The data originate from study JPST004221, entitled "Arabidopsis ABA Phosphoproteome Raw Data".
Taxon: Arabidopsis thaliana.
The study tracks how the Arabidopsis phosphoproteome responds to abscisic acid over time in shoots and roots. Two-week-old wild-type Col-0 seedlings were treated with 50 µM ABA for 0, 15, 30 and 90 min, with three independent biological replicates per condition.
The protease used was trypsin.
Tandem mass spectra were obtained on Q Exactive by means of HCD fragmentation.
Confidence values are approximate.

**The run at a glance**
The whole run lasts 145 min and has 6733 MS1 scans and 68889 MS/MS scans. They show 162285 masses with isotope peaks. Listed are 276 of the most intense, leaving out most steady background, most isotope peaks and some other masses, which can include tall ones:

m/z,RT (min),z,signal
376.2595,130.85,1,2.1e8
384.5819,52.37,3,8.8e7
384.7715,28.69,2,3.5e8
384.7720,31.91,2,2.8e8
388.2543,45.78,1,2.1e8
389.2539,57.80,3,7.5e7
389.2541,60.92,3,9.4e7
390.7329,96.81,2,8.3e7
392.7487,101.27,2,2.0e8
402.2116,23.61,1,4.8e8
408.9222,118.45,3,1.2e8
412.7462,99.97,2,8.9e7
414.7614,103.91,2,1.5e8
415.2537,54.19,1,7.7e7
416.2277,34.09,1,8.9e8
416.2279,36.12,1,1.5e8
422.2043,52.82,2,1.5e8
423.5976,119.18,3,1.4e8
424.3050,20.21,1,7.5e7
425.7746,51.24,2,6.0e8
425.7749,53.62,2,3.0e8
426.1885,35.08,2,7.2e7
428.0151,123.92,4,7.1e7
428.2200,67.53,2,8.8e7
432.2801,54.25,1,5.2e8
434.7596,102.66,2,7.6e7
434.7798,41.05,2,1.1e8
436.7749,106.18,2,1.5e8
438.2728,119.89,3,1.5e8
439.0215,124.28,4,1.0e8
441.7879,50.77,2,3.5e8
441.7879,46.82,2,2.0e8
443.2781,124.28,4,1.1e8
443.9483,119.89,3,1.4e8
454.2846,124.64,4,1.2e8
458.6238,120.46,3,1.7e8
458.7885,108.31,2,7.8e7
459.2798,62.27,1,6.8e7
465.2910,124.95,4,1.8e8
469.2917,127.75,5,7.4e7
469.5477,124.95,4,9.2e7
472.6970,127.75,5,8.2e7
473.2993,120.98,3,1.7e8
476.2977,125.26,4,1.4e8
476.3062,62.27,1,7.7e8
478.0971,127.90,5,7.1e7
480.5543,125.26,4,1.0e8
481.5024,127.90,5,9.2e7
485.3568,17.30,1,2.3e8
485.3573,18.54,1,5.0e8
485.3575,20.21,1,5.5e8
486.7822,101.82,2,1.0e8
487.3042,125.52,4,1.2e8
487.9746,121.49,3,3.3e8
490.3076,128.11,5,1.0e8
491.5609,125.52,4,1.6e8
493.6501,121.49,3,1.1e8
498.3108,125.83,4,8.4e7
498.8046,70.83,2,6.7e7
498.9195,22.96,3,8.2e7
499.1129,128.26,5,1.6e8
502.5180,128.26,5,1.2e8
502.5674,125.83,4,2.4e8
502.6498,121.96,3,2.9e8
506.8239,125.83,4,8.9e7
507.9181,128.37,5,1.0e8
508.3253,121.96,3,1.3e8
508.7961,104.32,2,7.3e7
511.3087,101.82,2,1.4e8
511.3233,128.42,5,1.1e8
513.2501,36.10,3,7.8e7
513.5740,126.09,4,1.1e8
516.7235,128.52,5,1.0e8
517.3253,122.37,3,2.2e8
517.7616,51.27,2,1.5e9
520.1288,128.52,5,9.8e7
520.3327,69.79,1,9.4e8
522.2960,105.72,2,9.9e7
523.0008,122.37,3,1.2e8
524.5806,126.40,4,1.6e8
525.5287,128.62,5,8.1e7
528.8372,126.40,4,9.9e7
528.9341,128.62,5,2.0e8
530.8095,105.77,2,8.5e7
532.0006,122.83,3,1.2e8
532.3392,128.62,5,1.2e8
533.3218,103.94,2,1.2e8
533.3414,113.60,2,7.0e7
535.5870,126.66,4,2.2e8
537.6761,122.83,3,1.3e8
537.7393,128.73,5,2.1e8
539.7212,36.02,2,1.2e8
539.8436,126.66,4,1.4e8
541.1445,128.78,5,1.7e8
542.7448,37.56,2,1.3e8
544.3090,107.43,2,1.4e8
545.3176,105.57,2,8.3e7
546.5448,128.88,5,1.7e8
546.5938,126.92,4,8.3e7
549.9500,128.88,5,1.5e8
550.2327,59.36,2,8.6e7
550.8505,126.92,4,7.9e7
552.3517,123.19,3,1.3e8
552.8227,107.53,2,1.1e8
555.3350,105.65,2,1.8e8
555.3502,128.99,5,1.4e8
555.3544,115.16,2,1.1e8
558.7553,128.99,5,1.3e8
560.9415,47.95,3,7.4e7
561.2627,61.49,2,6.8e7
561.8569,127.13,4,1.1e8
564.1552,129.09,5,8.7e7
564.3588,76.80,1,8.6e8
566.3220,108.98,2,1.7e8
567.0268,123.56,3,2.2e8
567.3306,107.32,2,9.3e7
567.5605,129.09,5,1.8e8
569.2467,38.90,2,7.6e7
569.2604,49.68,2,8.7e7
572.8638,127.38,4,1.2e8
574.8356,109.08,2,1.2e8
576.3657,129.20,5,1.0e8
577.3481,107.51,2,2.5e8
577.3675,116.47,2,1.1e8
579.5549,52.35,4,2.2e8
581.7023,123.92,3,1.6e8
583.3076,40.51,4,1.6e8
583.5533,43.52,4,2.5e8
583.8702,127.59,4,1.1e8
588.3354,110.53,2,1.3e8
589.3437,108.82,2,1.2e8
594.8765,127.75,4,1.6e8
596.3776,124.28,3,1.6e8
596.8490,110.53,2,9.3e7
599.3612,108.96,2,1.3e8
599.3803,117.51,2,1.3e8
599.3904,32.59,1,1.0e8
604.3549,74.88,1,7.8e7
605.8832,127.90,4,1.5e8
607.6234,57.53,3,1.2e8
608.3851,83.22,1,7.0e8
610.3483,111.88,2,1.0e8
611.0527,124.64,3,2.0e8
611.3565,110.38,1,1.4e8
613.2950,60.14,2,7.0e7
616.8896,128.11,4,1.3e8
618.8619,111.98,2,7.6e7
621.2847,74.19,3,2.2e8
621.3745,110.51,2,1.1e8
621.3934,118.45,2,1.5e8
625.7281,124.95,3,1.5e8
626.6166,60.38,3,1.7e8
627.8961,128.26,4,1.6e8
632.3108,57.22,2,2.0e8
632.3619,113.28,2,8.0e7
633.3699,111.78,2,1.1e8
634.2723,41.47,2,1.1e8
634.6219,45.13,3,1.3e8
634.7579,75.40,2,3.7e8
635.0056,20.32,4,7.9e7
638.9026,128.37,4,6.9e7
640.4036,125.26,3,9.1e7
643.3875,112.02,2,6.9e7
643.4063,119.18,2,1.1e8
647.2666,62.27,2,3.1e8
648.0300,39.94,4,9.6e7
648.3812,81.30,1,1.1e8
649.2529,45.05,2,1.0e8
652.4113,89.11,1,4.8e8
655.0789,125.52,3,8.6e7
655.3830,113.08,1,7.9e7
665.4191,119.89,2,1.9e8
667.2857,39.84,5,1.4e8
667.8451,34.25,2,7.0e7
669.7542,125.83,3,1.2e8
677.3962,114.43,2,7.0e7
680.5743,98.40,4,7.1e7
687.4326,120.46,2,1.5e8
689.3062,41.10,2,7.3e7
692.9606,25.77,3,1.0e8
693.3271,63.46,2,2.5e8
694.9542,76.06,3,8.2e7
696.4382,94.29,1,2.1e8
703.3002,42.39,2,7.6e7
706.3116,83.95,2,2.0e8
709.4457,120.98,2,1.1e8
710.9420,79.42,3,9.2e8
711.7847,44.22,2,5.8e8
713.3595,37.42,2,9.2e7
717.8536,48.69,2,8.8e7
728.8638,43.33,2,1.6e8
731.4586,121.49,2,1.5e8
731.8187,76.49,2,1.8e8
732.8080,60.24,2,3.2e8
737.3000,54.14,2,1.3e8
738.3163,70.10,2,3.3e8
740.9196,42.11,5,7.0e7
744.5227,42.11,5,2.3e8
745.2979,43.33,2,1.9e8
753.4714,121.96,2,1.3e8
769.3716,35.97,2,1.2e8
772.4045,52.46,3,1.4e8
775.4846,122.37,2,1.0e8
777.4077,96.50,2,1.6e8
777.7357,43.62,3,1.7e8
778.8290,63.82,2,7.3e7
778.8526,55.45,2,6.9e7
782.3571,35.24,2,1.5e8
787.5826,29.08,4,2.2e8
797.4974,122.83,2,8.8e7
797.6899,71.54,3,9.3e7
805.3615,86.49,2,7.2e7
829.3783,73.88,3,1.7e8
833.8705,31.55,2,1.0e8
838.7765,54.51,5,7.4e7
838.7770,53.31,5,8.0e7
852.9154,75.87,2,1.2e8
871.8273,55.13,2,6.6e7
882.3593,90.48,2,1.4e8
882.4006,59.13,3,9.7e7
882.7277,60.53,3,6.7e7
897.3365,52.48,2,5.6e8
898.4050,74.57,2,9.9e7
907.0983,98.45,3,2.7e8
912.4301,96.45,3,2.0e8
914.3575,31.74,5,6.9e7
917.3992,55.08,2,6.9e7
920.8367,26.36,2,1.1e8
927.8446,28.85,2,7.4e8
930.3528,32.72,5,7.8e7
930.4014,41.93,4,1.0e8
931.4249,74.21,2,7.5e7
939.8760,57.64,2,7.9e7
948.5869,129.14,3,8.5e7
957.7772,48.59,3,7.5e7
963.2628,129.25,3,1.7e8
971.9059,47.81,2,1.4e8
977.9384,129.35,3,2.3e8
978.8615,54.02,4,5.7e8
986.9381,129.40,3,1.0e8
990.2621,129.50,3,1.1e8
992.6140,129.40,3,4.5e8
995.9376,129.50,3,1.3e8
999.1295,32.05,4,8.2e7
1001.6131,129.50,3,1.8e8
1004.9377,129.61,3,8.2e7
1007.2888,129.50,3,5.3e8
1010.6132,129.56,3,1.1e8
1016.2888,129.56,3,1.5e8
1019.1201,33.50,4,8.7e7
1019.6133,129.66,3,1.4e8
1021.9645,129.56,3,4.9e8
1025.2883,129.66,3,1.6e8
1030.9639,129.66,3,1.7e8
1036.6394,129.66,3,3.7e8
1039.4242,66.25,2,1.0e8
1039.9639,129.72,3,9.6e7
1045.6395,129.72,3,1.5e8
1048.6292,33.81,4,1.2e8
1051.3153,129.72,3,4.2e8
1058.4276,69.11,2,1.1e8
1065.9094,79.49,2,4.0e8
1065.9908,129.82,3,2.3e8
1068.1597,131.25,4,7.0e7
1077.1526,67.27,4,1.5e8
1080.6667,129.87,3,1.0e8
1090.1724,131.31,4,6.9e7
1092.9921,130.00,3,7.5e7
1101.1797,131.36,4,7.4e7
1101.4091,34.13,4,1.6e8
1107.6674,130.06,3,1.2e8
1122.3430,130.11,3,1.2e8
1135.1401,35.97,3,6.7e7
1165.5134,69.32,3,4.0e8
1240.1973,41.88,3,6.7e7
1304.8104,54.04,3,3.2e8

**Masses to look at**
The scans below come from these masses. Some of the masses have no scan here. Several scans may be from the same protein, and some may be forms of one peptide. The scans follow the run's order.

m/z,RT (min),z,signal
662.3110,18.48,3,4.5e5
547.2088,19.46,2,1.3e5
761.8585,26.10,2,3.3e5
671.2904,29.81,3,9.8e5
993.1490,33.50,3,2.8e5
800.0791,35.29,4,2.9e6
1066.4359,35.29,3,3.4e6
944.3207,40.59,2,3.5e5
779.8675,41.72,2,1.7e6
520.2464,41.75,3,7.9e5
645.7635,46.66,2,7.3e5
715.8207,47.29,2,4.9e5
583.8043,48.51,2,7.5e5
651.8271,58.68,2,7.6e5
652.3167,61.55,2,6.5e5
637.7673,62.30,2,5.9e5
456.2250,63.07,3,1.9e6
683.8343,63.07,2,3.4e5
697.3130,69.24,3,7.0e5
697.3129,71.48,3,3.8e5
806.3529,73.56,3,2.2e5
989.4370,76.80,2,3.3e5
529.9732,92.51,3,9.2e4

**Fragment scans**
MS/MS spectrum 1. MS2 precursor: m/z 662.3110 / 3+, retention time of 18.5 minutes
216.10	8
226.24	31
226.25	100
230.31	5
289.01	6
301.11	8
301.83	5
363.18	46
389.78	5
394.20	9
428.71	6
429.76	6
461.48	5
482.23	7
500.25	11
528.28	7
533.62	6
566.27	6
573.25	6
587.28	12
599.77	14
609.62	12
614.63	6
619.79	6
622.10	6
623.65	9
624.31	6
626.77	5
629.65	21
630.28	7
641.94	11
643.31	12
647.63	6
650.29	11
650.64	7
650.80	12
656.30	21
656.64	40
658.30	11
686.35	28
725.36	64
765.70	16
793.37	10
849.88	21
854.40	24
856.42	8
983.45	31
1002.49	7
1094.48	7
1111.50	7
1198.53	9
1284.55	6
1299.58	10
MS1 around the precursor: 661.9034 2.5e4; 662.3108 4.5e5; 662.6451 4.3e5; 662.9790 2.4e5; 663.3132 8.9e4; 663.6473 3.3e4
Shortlist:
#1 GTKNDAVTSQEEPQHSEK, very strong
From: TPR1 (AXX17_At4g34940, A0A178V2X1)
What each peak is:
| m/z | ion |
|---|---|
| 216.10 | internal-SQ |
| 301.11 | internal-NDA |
| 363.18 | y3 |
| 394.20 | b8(2+) |
| 428.71 | b9-18(2+) |
| 482.23 | y4-18 |
| 500.25 | y4 |
| 566.27 | b11(2+) |
| 587.28 | b6 |
| 599.77 | y10(2+) |
| 609.62 | y16(3+) |
| 643.31 | y17(3+) |
| 650.29 | y11(2+) |
| 656.30 | p-18(3+) |
| 656.64 | p-18(3+) iso1 |
| 686.35 | b7 |
| 725.36 | y6 |
| 849.88 | y15(2+) |
| 854.40 | y7 |
| 856.42 | b9-18 |
| 983.45 | y8 |
| 1002.49 | b10 |
| 1094.48 | y9-17 |
| 1111.50 | y9 |
| 1198.53 | y10 |
| 1299.58 | y11 |

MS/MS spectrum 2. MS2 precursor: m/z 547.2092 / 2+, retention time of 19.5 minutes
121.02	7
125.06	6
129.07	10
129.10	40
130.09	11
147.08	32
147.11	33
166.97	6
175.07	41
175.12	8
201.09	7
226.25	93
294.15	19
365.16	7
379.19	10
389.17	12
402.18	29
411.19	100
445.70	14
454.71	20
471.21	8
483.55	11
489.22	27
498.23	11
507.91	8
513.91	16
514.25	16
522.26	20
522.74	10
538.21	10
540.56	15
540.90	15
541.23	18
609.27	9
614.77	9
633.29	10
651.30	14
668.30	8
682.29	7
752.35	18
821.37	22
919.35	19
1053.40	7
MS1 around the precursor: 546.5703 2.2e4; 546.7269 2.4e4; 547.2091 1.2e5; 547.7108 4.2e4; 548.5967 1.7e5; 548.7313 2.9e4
Shortlist:
#1 SSS(ph)TEDLM(ox)K, very strong
From: 18S pre-ribosomal assembly protein gar2-like protein (C24_LOCUS7296, A0A5S9WX87)
What each peak is:
| m/z | ion |
|---|---|
| 129.10 | y1-18 |
| 130.09 | y1-17 |
| 147.08 | a2 |
| 147.11 | y1 |
| 175.07 | b2 |
| 294.15 | y2 |
| 411.19 | y7-98(2+) |
| 454.71 | y8-98(2+) |
| 498.23 | p-98(2+) |
| 522.26 | y4 |
| 538.21 | p-18(2+) |
| 633.29 | y5-18 |
| 651.30 | y5 |
| 752.35 | y6 |
| 821.37 | y7-98 |
| 919.35 | y7 |

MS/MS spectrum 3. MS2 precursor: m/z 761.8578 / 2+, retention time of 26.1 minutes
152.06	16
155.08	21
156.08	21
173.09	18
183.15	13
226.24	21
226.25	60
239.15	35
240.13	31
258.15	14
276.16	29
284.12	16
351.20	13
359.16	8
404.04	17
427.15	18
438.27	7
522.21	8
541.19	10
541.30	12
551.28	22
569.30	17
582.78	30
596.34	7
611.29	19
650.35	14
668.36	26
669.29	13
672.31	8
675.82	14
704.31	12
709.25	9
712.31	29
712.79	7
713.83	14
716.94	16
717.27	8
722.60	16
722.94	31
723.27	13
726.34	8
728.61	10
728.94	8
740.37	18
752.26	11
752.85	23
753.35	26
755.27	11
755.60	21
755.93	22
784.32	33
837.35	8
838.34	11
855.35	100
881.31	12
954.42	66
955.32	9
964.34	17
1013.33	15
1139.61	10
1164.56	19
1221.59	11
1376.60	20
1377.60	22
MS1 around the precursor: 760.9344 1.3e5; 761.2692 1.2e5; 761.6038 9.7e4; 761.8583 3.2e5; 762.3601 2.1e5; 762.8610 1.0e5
Shortlist:
#1 ATEGPIVADKNC(triox)EK, strong
From: Proteasome subunit beta type-7-A (PBB1, O23710) (or a close relative)
What each peak is:
| m/z | ion |
|---|---|
| 155.08 | b2-18 |
| 173.09 | b2 |
| 258.15 | y2-18 |
| 276.16 | y2 |
| 284.12 | b3-18 |
| 359.16 | b4 |
| 427.15 | y3 |
| 541.19 | y4 |
| 541.30 | a6 |
| 551.28 | b6-18 |
| 569.30 | b6 |
| 582.78 | y10(2+) |
| 611.29 | y11(2+) |
| 650.35 | b7-18 |
| 668.36 | b7 |
| 669.29 | y5 |
| 675.82 | y12(2+) |
| 726.34 | y13(2+) |
| 752.85 | p-18(2+) |
| 753.35 | p-17(2+) |
| 784.32 | y6 |
| 837.35 | y7-18 |
| 838.34 | y7-17 |
| 855.35 | y7 |
| 954.42 | y8 |
| 1164.56 | y10 |
| 1221.59 | y11 |
| 1376.60 | b13 |
| 1377.60 | b13 iso1 |

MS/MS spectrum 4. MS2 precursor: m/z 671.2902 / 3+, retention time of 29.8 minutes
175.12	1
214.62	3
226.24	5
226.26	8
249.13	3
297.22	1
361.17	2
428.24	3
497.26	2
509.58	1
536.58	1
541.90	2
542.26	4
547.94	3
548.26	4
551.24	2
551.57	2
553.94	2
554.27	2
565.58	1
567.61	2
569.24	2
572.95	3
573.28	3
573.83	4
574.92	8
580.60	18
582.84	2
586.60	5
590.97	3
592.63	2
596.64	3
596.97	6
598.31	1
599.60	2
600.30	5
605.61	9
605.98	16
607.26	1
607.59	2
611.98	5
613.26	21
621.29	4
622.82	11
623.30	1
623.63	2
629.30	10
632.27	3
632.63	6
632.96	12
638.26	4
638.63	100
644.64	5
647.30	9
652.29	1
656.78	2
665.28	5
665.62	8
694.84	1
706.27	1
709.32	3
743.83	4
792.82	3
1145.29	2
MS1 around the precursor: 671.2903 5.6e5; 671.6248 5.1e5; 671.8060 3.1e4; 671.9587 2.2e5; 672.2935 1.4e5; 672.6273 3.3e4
Shortlist: no peptide assigned

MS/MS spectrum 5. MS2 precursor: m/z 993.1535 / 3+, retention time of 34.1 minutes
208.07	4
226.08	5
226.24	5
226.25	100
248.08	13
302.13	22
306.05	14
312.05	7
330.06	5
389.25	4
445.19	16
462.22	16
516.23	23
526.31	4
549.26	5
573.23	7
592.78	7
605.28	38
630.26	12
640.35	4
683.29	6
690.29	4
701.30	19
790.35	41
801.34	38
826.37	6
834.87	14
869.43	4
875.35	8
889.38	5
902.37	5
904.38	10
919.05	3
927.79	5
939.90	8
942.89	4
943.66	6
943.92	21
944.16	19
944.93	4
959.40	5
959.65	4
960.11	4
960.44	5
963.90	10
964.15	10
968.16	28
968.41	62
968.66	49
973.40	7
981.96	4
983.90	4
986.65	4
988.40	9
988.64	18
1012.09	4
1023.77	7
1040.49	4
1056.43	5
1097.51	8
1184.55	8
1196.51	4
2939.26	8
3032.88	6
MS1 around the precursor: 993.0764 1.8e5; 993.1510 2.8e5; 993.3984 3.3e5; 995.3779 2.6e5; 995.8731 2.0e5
Shortlist: no confident match

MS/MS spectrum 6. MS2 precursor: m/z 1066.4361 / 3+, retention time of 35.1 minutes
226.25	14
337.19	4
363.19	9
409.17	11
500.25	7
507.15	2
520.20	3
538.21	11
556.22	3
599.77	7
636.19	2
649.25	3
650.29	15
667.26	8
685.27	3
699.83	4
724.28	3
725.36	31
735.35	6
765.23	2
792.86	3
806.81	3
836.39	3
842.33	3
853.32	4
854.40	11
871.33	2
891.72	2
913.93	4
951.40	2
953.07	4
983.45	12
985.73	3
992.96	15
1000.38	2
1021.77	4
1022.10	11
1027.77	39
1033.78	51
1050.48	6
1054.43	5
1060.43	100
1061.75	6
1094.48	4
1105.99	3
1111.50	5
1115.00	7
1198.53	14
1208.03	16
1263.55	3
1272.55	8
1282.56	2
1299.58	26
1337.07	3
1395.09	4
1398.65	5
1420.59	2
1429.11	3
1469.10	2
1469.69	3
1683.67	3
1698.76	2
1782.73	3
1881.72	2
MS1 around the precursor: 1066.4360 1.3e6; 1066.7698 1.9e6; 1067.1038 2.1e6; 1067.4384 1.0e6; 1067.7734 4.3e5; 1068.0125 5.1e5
Against scan 1, this peptide measures about 1212.38 Da heavier. Recurring here: that scan's y6, y7, y8, y9, y10, y10(2+), y11 and y11(2+).
Shortlist:
#1 EIS(ph)DEEGEEDGTKNDAVTSQEEPQHSEK, very strong
From: TPR1 (AXX17_At4g34940, A0A178V2X1)
What each peak is:
| m/z | ion |
|---|---|
| 363.19 | y3 |
| 500.25 | y4 |
| 507.15 | b4-18 |
| 599.77 | y10(2+) |
| 636.19 | b5-18 |
| 650.29 | y11(2+) |
| 685.27 | b6-98 |
| 699.83 | y12(2+) |
| 725.36 | y6 |
| 735.35 | y13(2+) |
| 765.23 | b6-18 |
| 792.86 | y14(2+) |
| 836.39 | y7-18 |
| 854.40 | y7 |
| 871.33 | b8-98 |
| 913.93 | y16(2+) |
| 951.40 | b18-98(2+) |
| 983.45 | y8 |
| 985.73 | y26(3+) |
| 992.96 | y18(2+) |
| 1033.78 | p-98(3+) |
| 1050.48 | y19(2+) |
| 1060.43 | p-18(3+) |
| 1094.48 | y9-17 |
| 1105.99 | y20-18(2+) |
| 1111.50 | y9 |
| 1115.00 | y20(2+) |
| 1198.53 | y10 |
| 1208.03 | y22(2+) |
| 1263.55 | y23-18(2+) |
| 1272.55 | y23(2+) |
| 1282.56 | y11-17 |
| 1299.58 | y11 |
| 1337.07 | y24(2+) |
| 1398.65 | y12 |
| 1429.11 | y26-98(2+) |
| 1469.69 | y13 |
| 1698.76 | y15 |

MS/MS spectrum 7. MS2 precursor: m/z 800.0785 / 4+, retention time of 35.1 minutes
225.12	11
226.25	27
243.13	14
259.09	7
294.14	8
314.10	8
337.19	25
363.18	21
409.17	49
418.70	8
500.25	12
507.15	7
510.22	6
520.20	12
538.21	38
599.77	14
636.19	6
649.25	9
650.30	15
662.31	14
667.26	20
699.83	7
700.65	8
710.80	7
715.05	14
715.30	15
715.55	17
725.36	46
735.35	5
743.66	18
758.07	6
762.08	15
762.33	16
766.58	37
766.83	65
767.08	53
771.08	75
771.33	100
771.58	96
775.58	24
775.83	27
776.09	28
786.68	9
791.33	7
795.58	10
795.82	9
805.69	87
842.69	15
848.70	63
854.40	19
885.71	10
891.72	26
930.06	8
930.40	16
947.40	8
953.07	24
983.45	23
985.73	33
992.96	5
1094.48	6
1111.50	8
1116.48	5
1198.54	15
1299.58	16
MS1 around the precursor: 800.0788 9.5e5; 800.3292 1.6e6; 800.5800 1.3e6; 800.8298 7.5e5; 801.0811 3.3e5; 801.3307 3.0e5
Same neutral mass as scan 6, in a different charge state and at about the same time. Recurring here: that scan's y10, y10(2+), y11, y11(2+), y12(2+), y13(2+), y18(2+) and y26(3+).
Shortlist:
#1 EIS(ph)DEEGEEDGTKNDAVTSQEEPQHSEK, very strong
From: TPR1 (AXX17_At4g34940, A0A178V2X1)
What each peak is:
| m/z | ion |
|---|---|
| 225.12 | b2-18 |
| 243.13 | b2 |
| 418.70 | y7-18(2+) |
| 500.25 | y4 |
| 507.15 | b4-18 |
| 599.77 | y10(2+) |
| 636.19 | b5-18 |
| 650.30 | y11(2+) |
| 662.31 | y18(3+) |
| 699.83 | y12(2+) |
| 700.65 | y19(3+) |
| 725.36 | y6 |
| 735.35 | y13(2+) |
| 743.66 | y20(3+) |
| 775.58 | p-98(4+) |
| 775.83 | p-98(4+) iso1 |
| 776.09 | p-98(4+) iso2 |
| 786.68 | y21(3+) |
| 795.58 | p-18(4+) |
| 795.82 | p-17(4+) |
| 805.69 | y22(3+) |
| 848.70 | y23(3+) |
| 854.40 | y7 |
| 891.72 | y24(3+) |
| 930.06 | y25(3+) |
| 930.40 | y25(3+) iso1 |
| 983.45 | y8 |
| 985.73 | y26(3+) |
| 992.96 | y18(2+) |
| 1094.48 | y9-17 |
| 1111.50 | y9 |
| 1198.54 | y10 |
| 1299.58 | y11 |

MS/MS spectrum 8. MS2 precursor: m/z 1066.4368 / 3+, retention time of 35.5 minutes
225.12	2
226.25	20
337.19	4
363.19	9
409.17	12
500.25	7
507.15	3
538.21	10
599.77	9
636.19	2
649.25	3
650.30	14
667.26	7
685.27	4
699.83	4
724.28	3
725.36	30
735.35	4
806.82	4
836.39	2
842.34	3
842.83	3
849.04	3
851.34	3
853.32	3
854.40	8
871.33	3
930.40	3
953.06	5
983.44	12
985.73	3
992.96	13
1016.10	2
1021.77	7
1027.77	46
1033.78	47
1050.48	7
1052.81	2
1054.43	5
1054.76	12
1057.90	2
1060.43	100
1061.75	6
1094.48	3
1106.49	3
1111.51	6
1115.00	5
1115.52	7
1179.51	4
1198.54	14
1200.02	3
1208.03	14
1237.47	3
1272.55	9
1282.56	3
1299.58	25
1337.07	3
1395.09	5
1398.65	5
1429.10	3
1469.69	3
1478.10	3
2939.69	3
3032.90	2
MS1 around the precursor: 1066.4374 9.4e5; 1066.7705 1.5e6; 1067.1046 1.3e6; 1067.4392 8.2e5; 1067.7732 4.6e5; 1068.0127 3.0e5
Same precursor as scan 6 and at about the same time. The peaks in common include that scan's y13(2+), y18(2+), y19(2+), y20(2+), y22(2+), y23(2+), y24(2+) and y26(3+).
Shortlist:
#1 EIS(ph)DEEGEEDGTKNDAVTSQEEPQHSEK, very strong
From: TPR1 (AXX17_At4g34940, A0A178V2X1)
What each peak is:
| m/z | ion |
|---|---|
| 225.12 | b2-18 |
| 363.19 | y3 |
| 500.25 | y4 |
| 507.15 | b4-18 |
| 599.77 | y10(2+) |
| 636.19 | b5-18 |
| 650.30 | y11(2+) |
| 685.27 | b6-98 |
| 699.83 | y12(2+) |
| 725.36 | y6 |
| 735.35 | y13(2+) |
| 836.39 | y7-18 |
| 851.34 | b16-98(2+) |
| 854.40 | y7 |
| 871.33 | b8-98 |
| 983.44 | y8 |
| 985.73 | y26(3+) |
| 992.96 | y18(2+) |
| 1033.78 | p-98(3+) |
| 1050.48 | y19(2+) |
| 1060.43 | p-18(3+) |
| 1094.48 | y9-17 |
| 1106.49 | y20-17(2+) |
| 1111.51 | y9 |
| 1115.00 | y20(2+) |
| 1179.51 | y21(2+) |
| 1198.54 | y10 |
| 1208.03 | y22(2+) |
| 1272.55 | y23(2+) |
| 1282.56 | y11-17 |
| 1299.58 | y11 |
| 1337.07 | y24(2+) |
| 1398.65 | y12 |
| 1429.10 | y26-98(2+) |
| 1469.69 | y13 |
| 1478.10 | y26(2+) |

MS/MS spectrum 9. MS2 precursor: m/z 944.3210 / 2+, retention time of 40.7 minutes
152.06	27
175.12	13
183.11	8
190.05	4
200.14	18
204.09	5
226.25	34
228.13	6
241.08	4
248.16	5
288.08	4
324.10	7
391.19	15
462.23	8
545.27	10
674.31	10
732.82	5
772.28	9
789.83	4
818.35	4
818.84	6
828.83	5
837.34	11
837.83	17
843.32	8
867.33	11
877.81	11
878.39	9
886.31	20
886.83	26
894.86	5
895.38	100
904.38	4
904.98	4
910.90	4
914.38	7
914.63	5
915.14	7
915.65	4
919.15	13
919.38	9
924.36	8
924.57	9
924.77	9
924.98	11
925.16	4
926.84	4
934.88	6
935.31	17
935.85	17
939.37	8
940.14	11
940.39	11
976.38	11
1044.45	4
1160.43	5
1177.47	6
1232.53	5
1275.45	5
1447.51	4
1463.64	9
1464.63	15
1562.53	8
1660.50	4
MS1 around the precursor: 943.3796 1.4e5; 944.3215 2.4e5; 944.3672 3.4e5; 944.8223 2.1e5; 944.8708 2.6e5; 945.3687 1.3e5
Shortlist:
#1 QVDGDDS(ph)DGFET(ph)ASER, very strong
From: TPR1 (AXX17_At4g34940, A0A178V2X1)
What each peak is:
| m/z | ion |
|---|---|
| 175.12 | y1 |
| 200.14 | a2 |
| 228.13 | b2 |
| 288.08 | internal-DGD |
| 391.19 | y3 |
| 462.23 | y4 |
| 545.27 | y5-98 |
| 674.31 | y6-98 |
| 772.28 | y6 |
| 878.39 | y8-98 |
| 935.31 | p-18(2+) |
| 976.38 | y8 |
| 1160.43 | y10-98 |
| 1275.45 | y11-98 |
| 1447.51 | y13-98 |
| 1562.53 | y14-98 |
| 1660.50 | y14 |

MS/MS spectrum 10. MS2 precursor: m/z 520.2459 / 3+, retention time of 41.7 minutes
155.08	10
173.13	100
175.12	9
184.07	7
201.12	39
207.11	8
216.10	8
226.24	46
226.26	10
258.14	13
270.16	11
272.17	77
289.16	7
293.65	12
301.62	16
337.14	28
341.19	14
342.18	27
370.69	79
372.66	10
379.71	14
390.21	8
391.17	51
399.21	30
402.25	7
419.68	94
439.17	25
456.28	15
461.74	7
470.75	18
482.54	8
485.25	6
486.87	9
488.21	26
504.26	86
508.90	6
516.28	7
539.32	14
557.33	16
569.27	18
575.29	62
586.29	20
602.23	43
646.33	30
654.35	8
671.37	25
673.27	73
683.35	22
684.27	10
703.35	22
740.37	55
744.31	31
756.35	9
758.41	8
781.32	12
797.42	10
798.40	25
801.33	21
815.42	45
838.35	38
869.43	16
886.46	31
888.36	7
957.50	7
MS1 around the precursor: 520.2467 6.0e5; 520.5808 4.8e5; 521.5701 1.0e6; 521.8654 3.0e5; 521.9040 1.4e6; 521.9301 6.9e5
Shortlist:
#1 KLDVTNSGAAYS(ph)PR, very strong
From: Protein IQ-DOMAIN 3 (IQD3, Q9FT53)
What each peak is:
| m/z | ion |
|---|---|
| 173.13 | internal-VT-28 |
| 175.12 | y1 |
| 201.12 | internal-VT |
| 216.10 | internal-TN |
| 270.16 | b5-18(2+) |
| 272.17 | y2 |
| 301.62 | y4(2+) |
| 337.14 | y5(2+) |
| 341.19 | y3-98 |
| 372.66 | y6(2+) |
| 379.71 | b7(2+) |
| 399.21 | b8-18(2+) |
| 439.17 | y3 |
| 456.28 | b4 |
| 504.26 | y4-98 |
| 539.32 | b5-18 |
| 557.33 | b5 |
| 575.29 | y5-98 |
| 602.23 | y4 |
| 646.33 | y6-98 |
| 654.35 | b6-17 |
| 671.37 | b6 |
| 673.27 | y5 |
| 703.35 | y7-98 |
| 744.31 | y6 |
| 758.41 | b7 |
| 797.42 | b8-18 |
| 798.40 | b8-17 |
| 801.33 | y7 |
| 815.42 | b8 |
| 869.43 | b9-17 |
| 886.46 | b9 |
| 888.36 | y8 |
| 957.50 | b10 |

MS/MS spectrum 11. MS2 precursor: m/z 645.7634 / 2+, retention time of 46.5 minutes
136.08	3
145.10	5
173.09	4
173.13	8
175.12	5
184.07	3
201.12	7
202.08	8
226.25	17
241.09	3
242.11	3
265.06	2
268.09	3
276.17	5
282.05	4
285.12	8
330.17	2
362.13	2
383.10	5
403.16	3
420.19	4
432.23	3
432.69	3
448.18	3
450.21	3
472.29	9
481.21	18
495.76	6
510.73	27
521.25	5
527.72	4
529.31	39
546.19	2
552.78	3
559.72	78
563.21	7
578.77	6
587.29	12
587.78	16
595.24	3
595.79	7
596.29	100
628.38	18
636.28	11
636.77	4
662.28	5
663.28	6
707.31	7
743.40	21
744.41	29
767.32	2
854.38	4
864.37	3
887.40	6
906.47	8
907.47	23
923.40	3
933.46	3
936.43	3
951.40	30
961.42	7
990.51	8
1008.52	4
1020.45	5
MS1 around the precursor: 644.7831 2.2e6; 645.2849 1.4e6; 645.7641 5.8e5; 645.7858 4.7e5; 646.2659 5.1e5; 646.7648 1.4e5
Shortlist:
#1 TAPS(ph)FADAAM(ox)GR, very strong
From: GLABRA2 expression modulator (GEM, Q8S8F8)
What each peak is:
| m/z | ion |
|---|---|
| 145.10 | a2 |
| 173.09 | b2 |
| 175.12 | y1 |
| 450.21 | y4 |
| 510.73 | y10-98(2+) |
| 521.25 | y5 |
| 527.72 | y10-64(2+) |
| 559.72 | y10(2+) |
| 595.24 | y11(2+) |
| 636.28 | y6 |
| 707.31 | y7 |
| 854.38 | y8 |
| 923.40 | y9-98 |
| 1020.45 | y10-98 |

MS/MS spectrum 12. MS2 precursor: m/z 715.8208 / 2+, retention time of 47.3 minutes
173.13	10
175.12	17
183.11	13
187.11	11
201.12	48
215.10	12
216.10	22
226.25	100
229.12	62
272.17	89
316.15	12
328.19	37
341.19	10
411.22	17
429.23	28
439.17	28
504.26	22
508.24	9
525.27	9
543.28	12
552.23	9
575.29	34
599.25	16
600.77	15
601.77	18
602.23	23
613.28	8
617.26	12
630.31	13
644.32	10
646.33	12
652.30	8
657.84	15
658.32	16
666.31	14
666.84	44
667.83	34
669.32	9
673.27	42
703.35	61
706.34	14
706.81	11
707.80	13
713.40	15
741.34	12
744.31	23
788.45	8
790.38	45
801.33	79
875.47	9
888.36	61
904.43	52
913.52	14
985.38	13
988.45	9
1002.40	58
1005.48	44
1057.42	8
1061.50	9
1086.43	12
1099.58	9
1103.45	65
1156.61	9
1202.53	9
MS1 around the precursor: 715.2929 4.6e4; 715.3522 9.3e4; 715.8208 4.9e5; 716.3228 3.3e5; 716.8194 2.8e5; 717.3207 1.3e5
Against scan 10, the neutral mass is about 128.09 Da lighter. The peaks in common include scan 10's y1, y2, y3, y4, y5, y6, y7 and y8. Moved by the same mass: that scan's b4 to 328.19 (b3 here), b5 to 429.23 (b4 here), b6 to 543.28 (b5 here), b7 to 630.31 (b6 here).
Shortlist:
#1 LDVTNSGAAYS(ph)PR, very strong
From: Protein IQ-DOMAIN 3 (IQD3, Q9FT53)
What each peak is:
| m/z | ion |
|---|---|
| 175.12 | y1 |
| 187.11 | internal-DV-28 |
| 201.12 | a2 |
| 215.10 | internal-DV |
| 216.10 | internal-TN |
| 229.12 | b2 |
| 272.17 | y2 |
| 316.15 | internal-DVT |
| 328.19 | b3 |
| 341.19 | y3-98 |
| 411.22 | b4-18 |
| 429.23 | b4 |
| 439.17 | y3 |
| 504.26 | y4-98 |
| 525.27 | b5-18 |
| 543.28 | b5 |
| 552.23 | y10(2+) |
| 575.29 | y5-98 |
| 601.77 | y11(2+) |
| 602.23 | y4 |
| 613.28 | b6-17 |
| 630.31 | b6 |
| 646.33 | y6-98 |
| 669.32 | b7-18 |
| 673.27 | y5 |
| 703.35 | y7-98 |
| 706.81 | p-18(2+) |
| 741.34 | b8-17 |
| 744.31 | y6 |
| 790.38 | y8-98 |
| 801.33 | y7 |
| 888.36 | y8 |
| 904.43 | y9-98 |
| 985.38 | y9-17 |
| 1002.40 | y9 |
| 1005.48 | y10-98 |
| 1061.50 | b11-98 |
| 1086.43 | y10-17 |
| 1103.45 | y10 |
| 1202.53 | y11 |

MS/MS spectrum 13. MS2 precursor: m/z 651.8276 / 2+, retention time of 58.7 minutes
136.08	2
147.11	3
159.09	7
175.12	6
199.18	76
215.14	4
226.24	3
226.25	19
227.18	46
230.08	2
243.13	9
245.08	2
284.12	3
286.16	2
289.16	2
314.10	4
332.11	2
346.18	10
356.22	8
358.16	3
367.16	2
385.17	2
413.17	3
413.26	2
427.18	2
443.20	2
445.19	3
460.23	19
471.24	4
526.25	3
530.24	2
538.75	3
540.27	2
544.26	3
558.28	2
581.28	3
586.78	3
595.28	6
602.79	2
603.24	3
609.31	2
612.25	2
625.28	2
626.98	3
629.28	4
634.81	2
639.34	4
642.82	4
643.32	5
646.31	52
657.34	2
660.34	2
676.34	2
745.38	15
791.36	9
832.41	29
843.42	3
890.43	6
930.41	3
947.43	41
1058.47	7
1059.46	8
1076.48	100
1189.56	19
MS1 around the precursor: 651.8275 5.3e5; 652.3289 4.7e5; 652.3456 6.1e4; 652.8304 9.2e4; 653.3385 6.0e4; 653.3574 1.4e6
Shortlist:
#1 ILEDSVWNGNR, very strong
From: Protein RISC-INTERACTING CLEARING 3'-5' EXORIBONUCLEASE 1 (RICE1, Q9SF21)
What each peak is:
| m/z | ion |
|---|---|
| 159.09 | immonium W |
| 175.12 | y1 |
| 199.18 | a2 |
| 215.14 | internal-LE-28 |
| 227.18 | b2 |
| 243.13 | internal-LE |
| 245.08 | internal-ED |
| 286.16 | internal-VW |
| 289.16 | y2 |
| 314.10 | internal-EDS-18 |
| 332.11 | internal-EDS |
| 346.18 | y3 |
| 356.22 | b3 |
| 358.16 | internal-LED |
| 443.20 | y4-17 |
| 445.19 | internal-LEDS |
| 460.23 | y4 |
| 471.24 | b4 |
| 538.75 | y9(2+) |
| 540.27 | b5-18 |
| 558.28 | b5 |
| 586.78 | y10-17(2+) |
| 595.28 | y10(2+) |
| 629.28 | y5-17 |
| 639.34 | b6-18 |
| 642.82 | p-18(2+) |
| 643.32 | p-18(2+) iso1 |
| 646.31 | y5 |
| 657.34 | b6 |
| 745.38 | y6 |
| 832.41 | y7 |
| 843.42 | b7 |
| 930.41 | y8-17 |
| 947.43 | y8 |
| 1058.47 | y9-18 |
| 1059.46 | y9-17 |
| 1076.48 | y9 |
| 1189.56 | y10 |

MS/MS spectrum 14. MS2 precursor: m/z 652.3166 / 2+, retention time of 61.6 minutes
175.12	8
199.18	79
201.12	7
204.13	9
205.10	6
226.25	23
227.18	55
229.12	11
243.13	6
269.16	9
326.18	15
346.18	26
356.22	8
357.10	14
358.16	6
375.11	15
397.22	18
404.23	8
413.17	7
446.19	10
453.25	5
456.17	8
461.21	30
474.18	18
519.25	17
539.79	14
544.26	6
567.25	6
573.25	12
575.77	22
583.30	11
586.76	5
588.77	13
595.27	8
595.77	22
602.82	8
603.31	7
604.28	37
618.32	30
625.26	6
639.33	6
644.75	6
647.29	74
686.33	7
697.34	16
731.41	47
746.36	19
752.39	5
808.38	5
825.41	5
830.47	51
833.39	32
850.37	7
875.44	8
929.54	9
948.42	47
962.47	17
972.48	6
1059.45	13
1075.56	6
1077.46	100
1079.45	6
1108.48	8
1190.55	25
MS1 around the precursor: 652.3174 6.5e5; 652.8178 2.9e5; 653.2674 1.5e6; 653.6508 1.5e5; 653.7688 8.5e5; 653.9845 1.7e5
Compared with scan 13, the neutral mass is about 0.98 Da heavier. The peaks in common include scan 13's b2, b3, y1 and y3. Shifted by that mass: scan 13's y4 to 461.21, y5 to 647.29, y6 to 746.36, y7 to 833.39, y8 to 948.42.
Shortlist:
#1 ILEDSVWN(deam)GNR, very strong
From: Protein RISC-INTERACTING CLEARING 3'-5' EXORIBONUCLEASE 1 (RICE1, Q9SF21)
What each peak is:
| m/z | ion |
|---|---|
| 175.12 | y1 |
| 199.18 | a2 |
| 227.18 | b2 |
| 243.13 | internal-LE |
| 346.18 | y3 |
| 356.22 | b3 |
| 358.16 | internal-LED |
| 461.21 | y4 |
| 586.76 | y10-18(2+) |
| 639.33 | b6-18 |
| 647.29 | y5 |
| 746.36 | y6 |
| 833.39 | y7 |
| 948.42 | y8 |
| 1059.45 | y9-18 |
| 1077.46 | y9 |
| 1190.55 | y10 |

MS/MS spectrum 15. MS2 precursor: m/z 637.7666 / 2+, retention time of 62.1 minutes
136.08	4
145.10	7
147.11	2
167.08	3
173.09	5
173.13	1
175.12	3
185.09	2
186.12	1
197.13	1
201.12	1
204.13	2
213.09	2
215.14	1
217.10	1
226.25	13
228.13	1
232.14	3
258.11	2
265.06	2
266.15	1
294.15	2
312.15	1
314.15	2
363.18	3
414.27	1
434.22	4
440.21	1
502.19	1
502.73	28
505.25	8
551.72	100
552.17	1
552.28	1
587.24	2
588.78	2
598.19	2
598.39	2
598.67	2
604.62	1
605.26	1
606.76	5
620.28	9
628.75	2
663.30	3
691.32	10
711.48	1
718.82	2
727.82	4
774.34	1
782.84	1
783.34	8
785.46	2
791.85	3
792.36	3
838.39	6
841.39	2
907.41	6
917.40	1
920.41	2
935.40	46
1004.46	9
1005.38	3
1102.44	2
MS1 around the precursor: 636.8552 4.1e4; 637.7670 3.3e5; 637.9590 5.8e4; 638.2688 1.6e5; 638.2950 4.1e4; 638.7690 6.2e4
Against scan 11, the neutral mass is about 15.99 Da lighter. Recurring here: that scan's b2 and y1. Moved by the same mass: scan 11's y4 to 434.22, y5 to 505.25, y6 to 620.28, y7 to 691.32, y8 to 838.39.
Shortlist:
#1 TAPS(ph)FADAAMGR, very strong
From: GLABRA2 expression modulator (GEM, Q8S8F8)
What each peak is:
| m/z | ion |
|---|---|
| 145.10 | a2 |
| 173.09 | b2 |
| 175.12 | y1 |
| 232.14 | y2 |
| 258.11 | internal-ADA |
| 265.06 | internal-PS(ph) |
| 363.18 | y3 |
| 434.22 | y4 |
| 502.73 | y10-98(2+) |
| 505.25 | y5 |
| 551.72 | y10(2+) |
| 587.24 | y11(2+) |
| 588.78 | p-98(2+) |
| 598.19 | internal-PS(ph)FAD |
| 620.28 | y6 |
| 628.75 | p-18(2+) |
| 691.32 | y7 |
| 838.39 | y8 |
| 907.41 | y9-98 |
| 1004.46 | y10-98 |
| 1005.38 | y9 |
| 1102.44 | y10 |

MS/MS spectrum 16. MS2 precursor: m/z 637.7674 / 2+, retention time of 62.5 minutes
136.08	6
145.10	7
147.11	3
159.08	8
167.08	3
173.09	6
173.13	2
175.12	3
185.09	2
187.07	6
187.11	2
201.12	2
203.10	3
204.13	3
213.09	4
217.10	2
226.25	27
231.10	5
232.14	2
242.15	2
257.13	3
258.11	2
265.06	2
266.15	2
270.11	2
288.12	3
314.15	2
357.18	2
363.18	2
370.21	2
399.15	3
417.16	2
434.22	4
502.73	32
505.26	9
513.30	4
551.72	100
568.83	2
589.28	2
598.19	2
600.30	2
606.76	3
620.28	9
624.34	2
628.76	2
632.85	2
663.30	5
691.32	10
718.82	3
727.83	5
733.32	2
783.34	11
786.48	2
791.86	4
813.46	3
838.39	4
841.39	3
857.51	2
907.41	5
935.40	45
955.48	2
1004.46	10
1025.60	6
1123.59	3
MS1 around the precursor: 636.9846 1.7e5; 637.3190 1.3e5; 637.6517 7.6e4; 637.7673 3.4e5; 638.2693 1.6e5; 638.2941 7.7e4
The same precursor as scan 15 and at about the same time. Shared peaks include scan 15's y2, y3, y4, y5, y6, y7, y8 and y10(2+).
Shortlist:
#1 TAPS(ph)FADAAMGR, very strong
From: GLABRA2 expression modulator (GEM, Q8S8F8)
What each peak is:
| m/z | ion |
|---|---|
| 145.10 | a2 |
| 159.08 | internal-AD-28 |
| 173.09 | b2 |
| 175.12 | y1 |
| 187.07 | internal-AD |
| 232.14 | y2 |
| 242.15 | a3 |
| 258.11 | internal-ADA |
| 265.06 | internal-PS(ph) |
| 363.18 | y3 |
| 434.22 | y4 |
| 502.73 | y10-98(2+) |
| 505.26 | y5 |
| 551.72 | y10(2+) |
| 598.19 | internal-PS(ph)FAD |
| 620.28 | y6 |
| 628.76 | p-18(2+) |
| 691.32 | y7 |
| 838.39 | y8 |
| 907.41 | y9-98 |
| 1004.46 | y10-98 |

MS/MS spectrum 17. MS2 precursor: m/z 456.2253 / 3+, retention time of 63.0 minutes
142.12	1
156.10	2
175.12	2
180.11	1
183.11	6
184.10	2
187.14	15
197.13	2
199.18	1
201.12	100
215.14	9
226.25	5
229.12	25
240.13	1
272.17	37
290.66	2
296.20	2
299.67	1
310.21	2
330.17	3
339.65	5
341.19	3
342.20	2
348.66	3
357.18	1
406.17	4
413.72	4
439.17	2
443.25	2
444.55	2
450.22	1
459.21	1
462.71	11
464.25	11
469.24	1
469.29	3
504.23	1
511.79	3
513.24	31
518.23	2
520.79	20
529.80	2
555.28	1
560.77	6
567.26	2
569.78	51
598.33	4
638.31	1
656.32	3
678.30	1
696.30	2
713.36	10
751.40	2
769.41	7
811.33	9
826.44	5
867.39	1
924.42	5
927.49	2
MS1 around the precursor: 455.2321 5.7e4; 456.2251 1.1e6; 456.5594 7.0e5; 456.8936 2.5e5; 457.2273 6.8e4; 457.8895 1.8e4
Shortlist:
#1 DLLTLDEKS(ph)PR, very strong
From: Small ribosomal subunit protein uS4z (RPS9B, Q9LXG1)
What each peak is:
| m/z | ion |
|---|---|
| 175.12 | y1 |
| 187.14 | internal-LT-28 |
| 197.13 | internal-LT-18 |
| 201.12 | a2 |
| 215.14 | internal-LT |
| 229.12 | b2 |
| 272.17 | y2 |
| 299.67 | y5-98(2+) |
| 330.17 | internal-TLD |
| 339.65 | y5-18(2+) |
| 341.19 | y3-98 |
| 342.20 | b3 |
| 348.66 | y5(2+) |
| 357.18 | y6-98(2+) |
| 406.17 | y6(2+) |
| 413.72 | y7-98(2+) |
| 439.17 | y3 |
| 443.25 | b4 |
| 450.22 | p-18(3+) |
| 459.21 | internal-TLDE |
| 462.71 | y7(2+) |
| 464.25 | y8-98(2+) |
| 469.29 | y4-98 |
| 504.23 | y8-18(2+) |
| 513.24 | y8(2+) |
| 520.79 | y9-98(2+) |
| 560.77 | y9-18(2+) |
| 567.26 | y4 |
| 569.78 | y9(2+) |
| 598.33 | y5-98 |
| 678.30 | y5-18 |
| 696.30 | y5 |
| 713.36 | y6-98 |
| 811.33 | y6 |
| 826.44 | y7-98 |
| 924.42 | y7 |
| 927.49 | y8-98 |

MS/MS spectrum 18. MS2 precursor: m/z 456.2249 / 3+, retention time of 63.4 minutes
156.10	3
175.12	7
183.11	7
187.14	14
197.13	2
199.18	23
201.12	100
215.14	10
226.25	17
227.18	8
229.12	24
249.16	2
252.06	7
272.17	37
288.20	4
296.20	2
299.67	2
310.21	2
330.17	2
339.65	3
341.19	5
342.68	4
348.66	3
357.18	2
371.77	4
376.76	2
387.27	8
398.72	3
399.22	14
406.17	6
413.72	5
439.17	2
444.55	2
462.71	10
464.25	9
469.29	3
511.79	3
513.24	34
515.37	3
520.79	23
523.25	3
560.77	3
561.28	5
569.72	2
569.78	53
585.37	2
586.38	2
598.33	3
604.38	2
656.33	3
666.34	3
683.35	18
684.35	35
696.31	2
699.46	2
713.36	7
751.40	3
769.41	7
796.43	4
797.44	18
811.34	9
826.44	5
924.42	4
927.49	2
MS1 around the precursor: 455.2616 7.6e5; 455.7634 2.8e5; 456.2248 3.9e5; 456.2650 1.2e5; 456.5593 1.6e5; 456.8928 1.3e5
The same precursor as scan 17 and at about the same time. Recurring here: scan 17's y5, y5(2+), y6, y6(2+), y7, y7(2+), y8(2+) and y9(2+).
Shortlist:
#1 DLLTLDEKS(ph)PR, very strong
From: Small ribosomal subunit protein uS4z (RPS9B, Q9LXG1)
What each peak is:
| m/z | ion |
|---|---|
| 175.12 | y1 |
| 187.14 | internal-LT-28 |
| 197.13 | internal-LT-18 |
| 199.18 | internal-LL-28 |
| 201.12 | a2 |
| 215.14 | internal-LT |
| 227.18 | internal-LL |
| 229.12 | b2 |
| 272.17 | y2 |
| 299.67 | y5-98(2+) |
| 330.17 | internal-TLD |
| 339.65 | y5-18(2+) |
| 341.19 | y3-98 |
| 348.66 | y5(2+) |
| 357.18 | y6-98(2+) |
| 406.17 | y6(2+) |
| 413.72 | y7-98(2+) |
| 439.17 | y3 |
| 462.71 | y7(2+) |
| 464.25 | y8-98(2+) |
| 469.29 | y4-98 |
| 513.24 | y8(2+) |
| 520.79 | y9-98(2+) |
| 560.77 | y9-18(2+) |
| 569.78 | y9(2+) |
| 598.33 | y5-98 |
| 696.31 | y5 |
| 713.36 | y6-98 |
| 811.34 | y6 |
| 826.44 | y7-98 |
| 924.42 | y7 |
| 927.49 | y8-98 |

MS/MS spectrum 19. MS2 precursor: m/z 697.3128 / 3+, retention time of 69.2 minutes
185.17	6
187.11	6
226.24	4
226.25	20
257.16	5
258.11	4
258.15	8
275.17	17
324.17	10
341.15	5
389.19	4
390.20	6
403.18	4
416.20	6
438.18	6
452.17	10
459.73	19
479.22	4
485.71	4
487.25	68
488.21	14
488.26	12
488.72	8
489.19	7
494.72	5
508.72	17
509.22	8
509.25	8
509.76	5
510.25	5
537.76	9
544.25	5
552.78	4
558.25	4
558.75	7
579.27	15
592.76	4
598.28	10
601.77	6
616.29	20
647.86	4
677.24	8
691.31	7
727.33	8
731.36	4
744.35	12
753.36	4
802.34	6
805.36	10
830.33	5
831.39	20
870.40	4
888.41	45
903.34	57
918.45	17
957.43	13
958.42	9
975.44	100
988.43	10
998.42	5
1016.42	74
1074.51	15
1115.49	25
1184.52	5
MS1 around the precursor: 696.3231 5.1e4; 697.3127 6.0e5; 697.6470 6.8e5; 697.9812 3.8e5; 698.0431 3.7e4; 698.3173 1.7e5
Shortlist:
#1 SVHWS(ph)PELVSGSQEPDQK, very strong
From: GLABRA2 expression modulator (GEM, Q8S8F8)
What each peak is:
| m/z | ion |
|---|---|
| 187.11 | b2 |
| 257.16 | y2-18 |
| 258.11 | internal-QE |
| 258.15 | y2-17 |
| 275.17 | y2 |
| 324.17 | b3 |
| 341.15 | internal-PDQ |
| 390.20 | y3 |
| 403.18 | b7-98(2+) |
| 416.20 | y7(2+) |
| 452.17 | b7(2+) |
| 459.73 | b8-98(2+) |
| 479.22 | y9-18(2+) |
| 487.25 | y4 |
| 508.72 | b8(2+) |
| 510.25 | b4 |
| 537.76 | y10(2+) |
| 552.78 | b10-98(2+) |
| 558.25 | b9(2+) |
| 579.27 | b5-98 |
| 592.76 | b10-18(2+) |
| 598.28 | y5-18 |
| 601.77 | b10(2+) |
| 616.29 | y5 |
| 677.24 | b5 |
| 691.31 | p-18(3+) |
| 727.33 | y6-17 |
| 744.35 | y6 |
| 753.36 | b14-98(2+) |
| 802.34 | b14(2+) |
| 805.36 | b7-98 |
| 831.39 | y7 |
| 870.40 | y8-18 |
| 888.41 | y8 |
| 903.34 | b7 |
| 918.45 | b8-98 |
| 957.43 | y9-18 |
| 958.42 | y9-17 |
| 975.44 | y9 |
| 988.43 | a8 |
| 998.42 | b8-18 |
| 1016.42 | b8 |
| 1074.51 | y10 |
| 1115.49 | b9 |
| 1184.52 | b10-18 |

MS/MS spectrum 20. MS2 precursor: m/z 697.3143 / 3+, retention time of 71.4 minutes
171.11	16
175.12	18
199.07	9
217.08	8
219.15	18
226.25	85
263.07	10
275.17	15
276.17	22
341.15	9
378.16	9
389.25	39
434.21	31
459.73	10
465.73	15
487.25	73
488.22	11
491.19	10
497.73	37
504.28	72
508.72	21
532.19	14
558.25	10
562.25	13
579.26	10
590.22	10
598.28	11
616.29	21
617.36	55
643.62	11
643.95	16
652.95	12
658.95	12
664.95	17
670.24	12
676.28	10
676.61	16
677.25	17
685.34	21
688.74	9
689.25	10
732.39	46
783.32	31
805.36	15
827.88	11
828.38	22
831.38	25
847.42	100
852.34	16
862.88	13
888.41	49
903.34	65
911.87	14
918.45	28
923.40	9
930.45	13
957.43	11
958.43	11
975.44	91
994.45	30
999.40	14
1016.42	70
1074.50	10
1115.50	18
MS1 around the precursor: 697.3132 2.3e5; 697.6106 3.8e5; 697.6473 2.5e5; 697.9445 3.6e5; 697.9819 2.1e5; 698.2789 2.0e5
The same precursor as scan 19, but 2 min later. A modification may sit on another residue here, which would move the fragments between the two sites. Recurring here: scan 19's b9(2+), y2, y4, y5, y7, y8, y9 and y10.
Shortlist:
#1 S(ph)VHWSPELVSGSQEPDQK, weak
#2 SVHWS(ph)PELVSGSQEPDQK, weak
From: GLABRA2 expression modulator (GEM, Q8S8F8)
What each peak is (first sequence):
| m/z | ion |
|---|---|
| 275.17 | y2 |
| 341.15 | internal-PDQ |
| 459.73 | b8-98(2+) |
| 487.25 | y4 |
| 488.22 | y9(2+) |
| 508.72 | b8(2+) |
| 558.25 | b9(2+) |
| 579.26 | b5-98 |
| 590.22 | b4 |
| 598.28 | y5-18 |
| 616.29 | y5 |
| 677.25 | b5 |
| 805.36 | b7-98 |
| 831.38 | y7 |
| 888.41 | y8 |
| 903.34 | b7 |
| 918.45 | b8-98 |
| 957.43 | y9-18 |
| 958.43 | y9-18 iso1 |
| 975.44 | y9 |
| 1016.42 | b8 |
| 1074.50 | y10 |
| 1115.50 | b9 |

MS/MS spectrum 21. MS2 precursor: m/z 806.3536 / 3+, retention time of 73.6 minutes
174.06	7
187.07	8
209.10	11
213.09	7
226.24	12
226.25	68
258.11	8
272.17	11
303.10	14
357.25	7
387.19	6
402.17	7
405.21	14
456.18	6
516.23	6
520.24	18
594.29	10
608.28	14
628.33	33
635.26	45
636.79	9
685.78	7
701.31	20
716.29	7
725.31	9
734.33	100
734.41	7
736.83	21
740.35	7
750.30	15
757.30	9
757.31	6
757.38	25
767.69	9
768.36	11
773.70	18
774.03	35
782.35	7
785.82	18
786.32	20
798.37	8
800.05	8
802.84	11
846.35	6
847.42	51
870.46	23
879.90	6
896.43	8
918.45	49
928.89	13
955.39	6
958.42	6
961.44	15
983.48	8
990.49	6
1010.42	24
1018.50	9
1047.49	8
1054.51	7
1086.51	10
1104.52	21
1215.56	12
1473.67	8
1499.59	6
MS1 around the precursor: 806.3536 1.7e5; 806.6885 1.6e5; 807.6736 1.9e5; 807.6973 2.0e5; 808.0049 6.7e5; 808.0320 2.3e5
Shortlist:
#1 KEEQIELM(ox)S(ph)EGEAIVDDGSNK, moderate
#2 KEEQIEIM(ox)S(ph)EGEAIVDDGSNK, very weak
From: TPR1 (AXX17_At4g34940, A0A178V2X1)
What each peak is (first sequence):
| m/z | ion |
|---|---|
| 187.07 | internal-EG |
| 258.11 | internal-EQ |
| 387.19 | b3 |
| 405.21 | y4 |
| 520.24 | y5 |
| 608.28 | b10-98(2+) |
| 628.33 | b5 |
| 635.26 | y6 |
| 636.79 | b11-98(2+) |
| 685.78 | b11(2+) |
| 701.31 | b12-98(2+) |
| 725.31 | y14-98(2+) |
| 734.33 | y7 |
| 736.83 | b13-98(2+) |
| 740.35 | b6-17 |
| 750.30 | b12(2+) |
| 757.38 | b6 |
| 773.70 | p-98(3+) |
| 774.03 | p-98(3+) iso1 |
| 785.82 | b13(2+) |
| 786.32 | b13(2+) iso1 |
| 847.42 | y8 |
| 870.46 | b7 |
| 918.45 | y9 |
| 1047.49 | y10 |
| 1086.51 | b9-98 |
| 1104.52 | y11 |
| 1215.56 | b10-98 |
| 1499.59 | b12 |

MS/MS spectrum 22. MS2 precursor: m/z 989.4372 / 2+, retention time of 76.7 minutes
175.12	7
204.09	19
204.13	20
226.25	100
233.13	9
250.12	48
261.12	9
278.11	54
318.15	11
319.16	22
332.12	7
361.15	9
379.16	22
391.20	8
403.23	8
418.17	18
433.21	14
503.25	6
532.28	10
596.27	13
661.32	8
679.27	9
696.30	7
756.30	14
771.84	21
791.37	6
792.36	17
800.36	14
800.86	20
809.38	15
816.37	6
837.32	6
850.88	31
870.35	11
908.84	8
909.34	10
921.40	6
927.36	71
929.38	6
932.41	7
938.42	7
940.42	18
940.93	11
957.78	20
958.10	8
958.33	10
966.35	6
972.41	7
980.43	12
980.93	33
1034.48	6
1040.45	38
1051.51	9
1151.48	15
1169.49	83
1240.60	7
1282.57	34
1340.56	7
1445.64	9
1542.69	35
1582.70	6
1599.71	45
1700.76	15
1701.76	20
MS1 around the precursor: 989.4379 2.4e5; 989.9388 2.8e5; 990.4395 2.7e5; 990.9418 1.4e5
Shortlist:
#1 NYTGPYIELGNC(cam)YNDGK, very strong
From: COP9 signalosome complex subunit 3 (CSN3, Q8W575)
What each peak is:
| m/z | ion |
|---|---|
| 204.13 | y2 |
| 233.13 | internal-PY-28 |
| 250.12 | a2 |
| 261.12 | internal-PY |
| 278.11 | b2 |
| 318.15 | internal-GPY |
| 319.16 | y3 |
| 361.15 | b3-18 |
| 379.16 | b3 |
| 418.17 | b4-18 |
| 433.21 | y4 |
| 503.25 | internal-PYIE |
| 596.27 | y5 |
| 679.27 | b6-17 |
| 696.30 | b6 |
| 756.30 | y6 |
| 771.84 | y13(2+) |
| 791.37 | b7-18 |
| 792.36 | b7-17 |
| 800.36 | y14(2+) |
| 800.86 | y14(2+) iso1 |
| 809.38 | b7 |
| 850.88 | y15(2+) |
| 870.35 | y7 |
| 921.40 | b8-17 |
| 927.36 | y8 |
| 932.41 | y16(2+) |
| 938.42 | b8 |
| 980.43 | p-18(2+) |
| 980.93 | p-17(2+) |
| 1034.48 | b9-17 |
| 1040.45 | y9 |
| 1051.51 | b9 |
| 1151.48 | y10-18 |
| 1169.49 | y10 |
| 1282.57 | y11 |
| 1445.64 | y12 |
| 1542.69 | y13 |
| 1599.71 | y14 |
| 1700.76 | y15 |
| 1701.76 | y15 iso1 |

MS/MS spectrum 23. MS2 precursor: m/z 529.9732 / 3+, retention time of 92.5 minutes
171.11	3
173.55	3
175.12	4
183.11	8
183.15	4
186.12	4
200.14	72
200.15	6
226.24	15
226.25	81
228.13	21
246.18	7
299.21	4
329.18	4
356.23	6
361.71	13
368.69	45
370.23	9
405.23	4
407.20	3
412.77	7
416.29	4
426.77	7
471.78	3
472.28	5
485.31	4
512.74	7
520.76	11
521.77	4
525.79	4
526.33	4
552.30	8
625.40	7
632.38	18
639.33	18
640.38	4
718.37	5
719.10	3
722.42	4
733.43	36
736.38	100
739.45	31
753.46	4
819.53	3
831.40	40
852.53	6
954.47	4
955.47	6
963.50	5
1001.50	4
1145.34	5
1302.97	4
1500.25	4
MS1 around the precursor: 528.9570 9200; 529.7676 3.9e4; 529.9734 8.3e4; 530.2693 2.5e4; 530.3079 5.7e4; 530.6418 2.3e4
Shortlist:
#1 VGKQLVNIPSFMVR, very strong
From: Small ribosomal subunit protein uS4z (RPS9B, Q9LXG1)
What each peak is:
| m/z | ion |
|---|---|
| 175.12 | y1 |
| 361.71 | b7-17(2+) |
| 368.69 | y6(2+) |
| 370.23 | b7(2+) |
| 405.23 | y3 |
| 426.77 | b8(2+) |
| 526.33 | b5 |
| 552.30 | y4 |
| 625.40 | b6 |
| 639.33 | y5 |
| 718.37 | y6-18 |
| 722.42 | b7-17 |
| 736.38 | y6 |
| 739.45 | b7 |
| 852.53 | b8 |
| 963.50 | y8 |

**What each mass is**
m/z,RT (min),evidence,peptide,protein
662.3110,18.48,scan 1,GTKNDAVTSQEEPQHSEK,TPR1 (A0A178V2X1)
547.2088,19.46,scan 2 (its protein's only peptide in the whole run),SSS(ph)TEDLM(ox)K,18S pre-ribosomal assembly protein gar2-like protein (A0A5S9WX87) (rests on one peptide)
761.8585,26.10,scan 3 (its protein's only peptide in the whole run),ATEGPIVADKNC(triox)EK,PBB1 (or a close relative) (rests on one peptide)
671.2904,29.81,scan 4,unknown,-
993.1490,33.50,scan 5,unknown,-
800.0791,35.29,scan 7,EIS(ph)DEEGEEDGTKNDAVTSQEEPQHSEK,TPR1 (A0A178V2X1)
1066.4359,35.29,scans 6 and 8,EIS(ph)DEEGEEDGTKNDAVTSQEEPQHSEK,TPR1 (A0A178V2X1)
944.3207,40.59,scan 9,QVDGDDS(ph)DGFET(ph)ASER,TPR1 (A0A178V2X1)
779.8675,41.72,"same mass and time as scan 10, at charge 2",KLDVTNSGAAYS(ph)PR,IQD3
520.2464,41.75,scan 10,KLDVTNSGAAYS(ph)PR,IQD3
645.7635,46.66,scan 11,TAPS(ph)FADAAM(ox)GR,GEM
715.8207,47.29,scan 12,LDVTNSGAAYS(ph)PR,IQD3
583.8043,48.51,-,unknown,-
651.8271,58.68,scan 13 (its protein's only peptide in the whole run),ILEDSVWNGNR,RICE1 (rests on one peptide)
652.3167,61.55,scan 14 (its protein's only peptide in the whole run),ILEDSVWN(deam)GNR,RICE1 (rests on one peptide)
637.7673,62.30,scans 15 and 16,TAPS(ph)FADAAMGR,GEM
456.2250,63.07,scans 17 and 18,DLLTLDEKS(ph)PR,RPS9B
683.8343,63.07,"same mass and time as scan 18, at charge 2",DLLTLDEKS(ph)PR,RPS9B
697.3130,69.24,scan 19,SVHWS(ph)PELVSGSQEPDQK,GEM
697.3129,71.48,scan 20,S(ph)VHWSPELVSGSQEPDQK (site uncertain),GEM
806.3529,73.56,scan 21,KEEQIELM(ox)S(ph)EGEAIVDDGSNK (I or L uncertain),TPR1 (A0A178V2X1)
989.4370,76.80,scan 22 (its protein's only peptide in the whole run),NYTGPYIELGNC(cam)YNDGK,CSN3 (rests on one peptide)
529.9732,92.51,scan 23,VGKQLVNIPSFMVR,RPS9B

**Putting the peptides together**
- Scans 1, 6, 7, 8, 9 and 21: 4 peptides of TPR1 (AXX17_At4g34940, A0A178V2X1). These scans cover residues 34-98 of its 277 residues.
- Scans 10 and 12: 2 peptides of Protein IQ-DOMAIN 3 (IQD3, Q9FT53). These scans cover residues 37-50 of its 430 residues.
- Scans 11, 15, 16, 19 and 20: 2 peptides of GLABRA2 expression modulator (GEM, Q8S8F8). These scans cover residues 69-86 and 149-160 of its 299 residues.
- Scans 17, 18 and 23: 2 peptides of Small ribosomal subunit protein uS4z (RPS9B, Q9LXG1). These scans cover residues 60-70 and 138-151 of its 198 residues.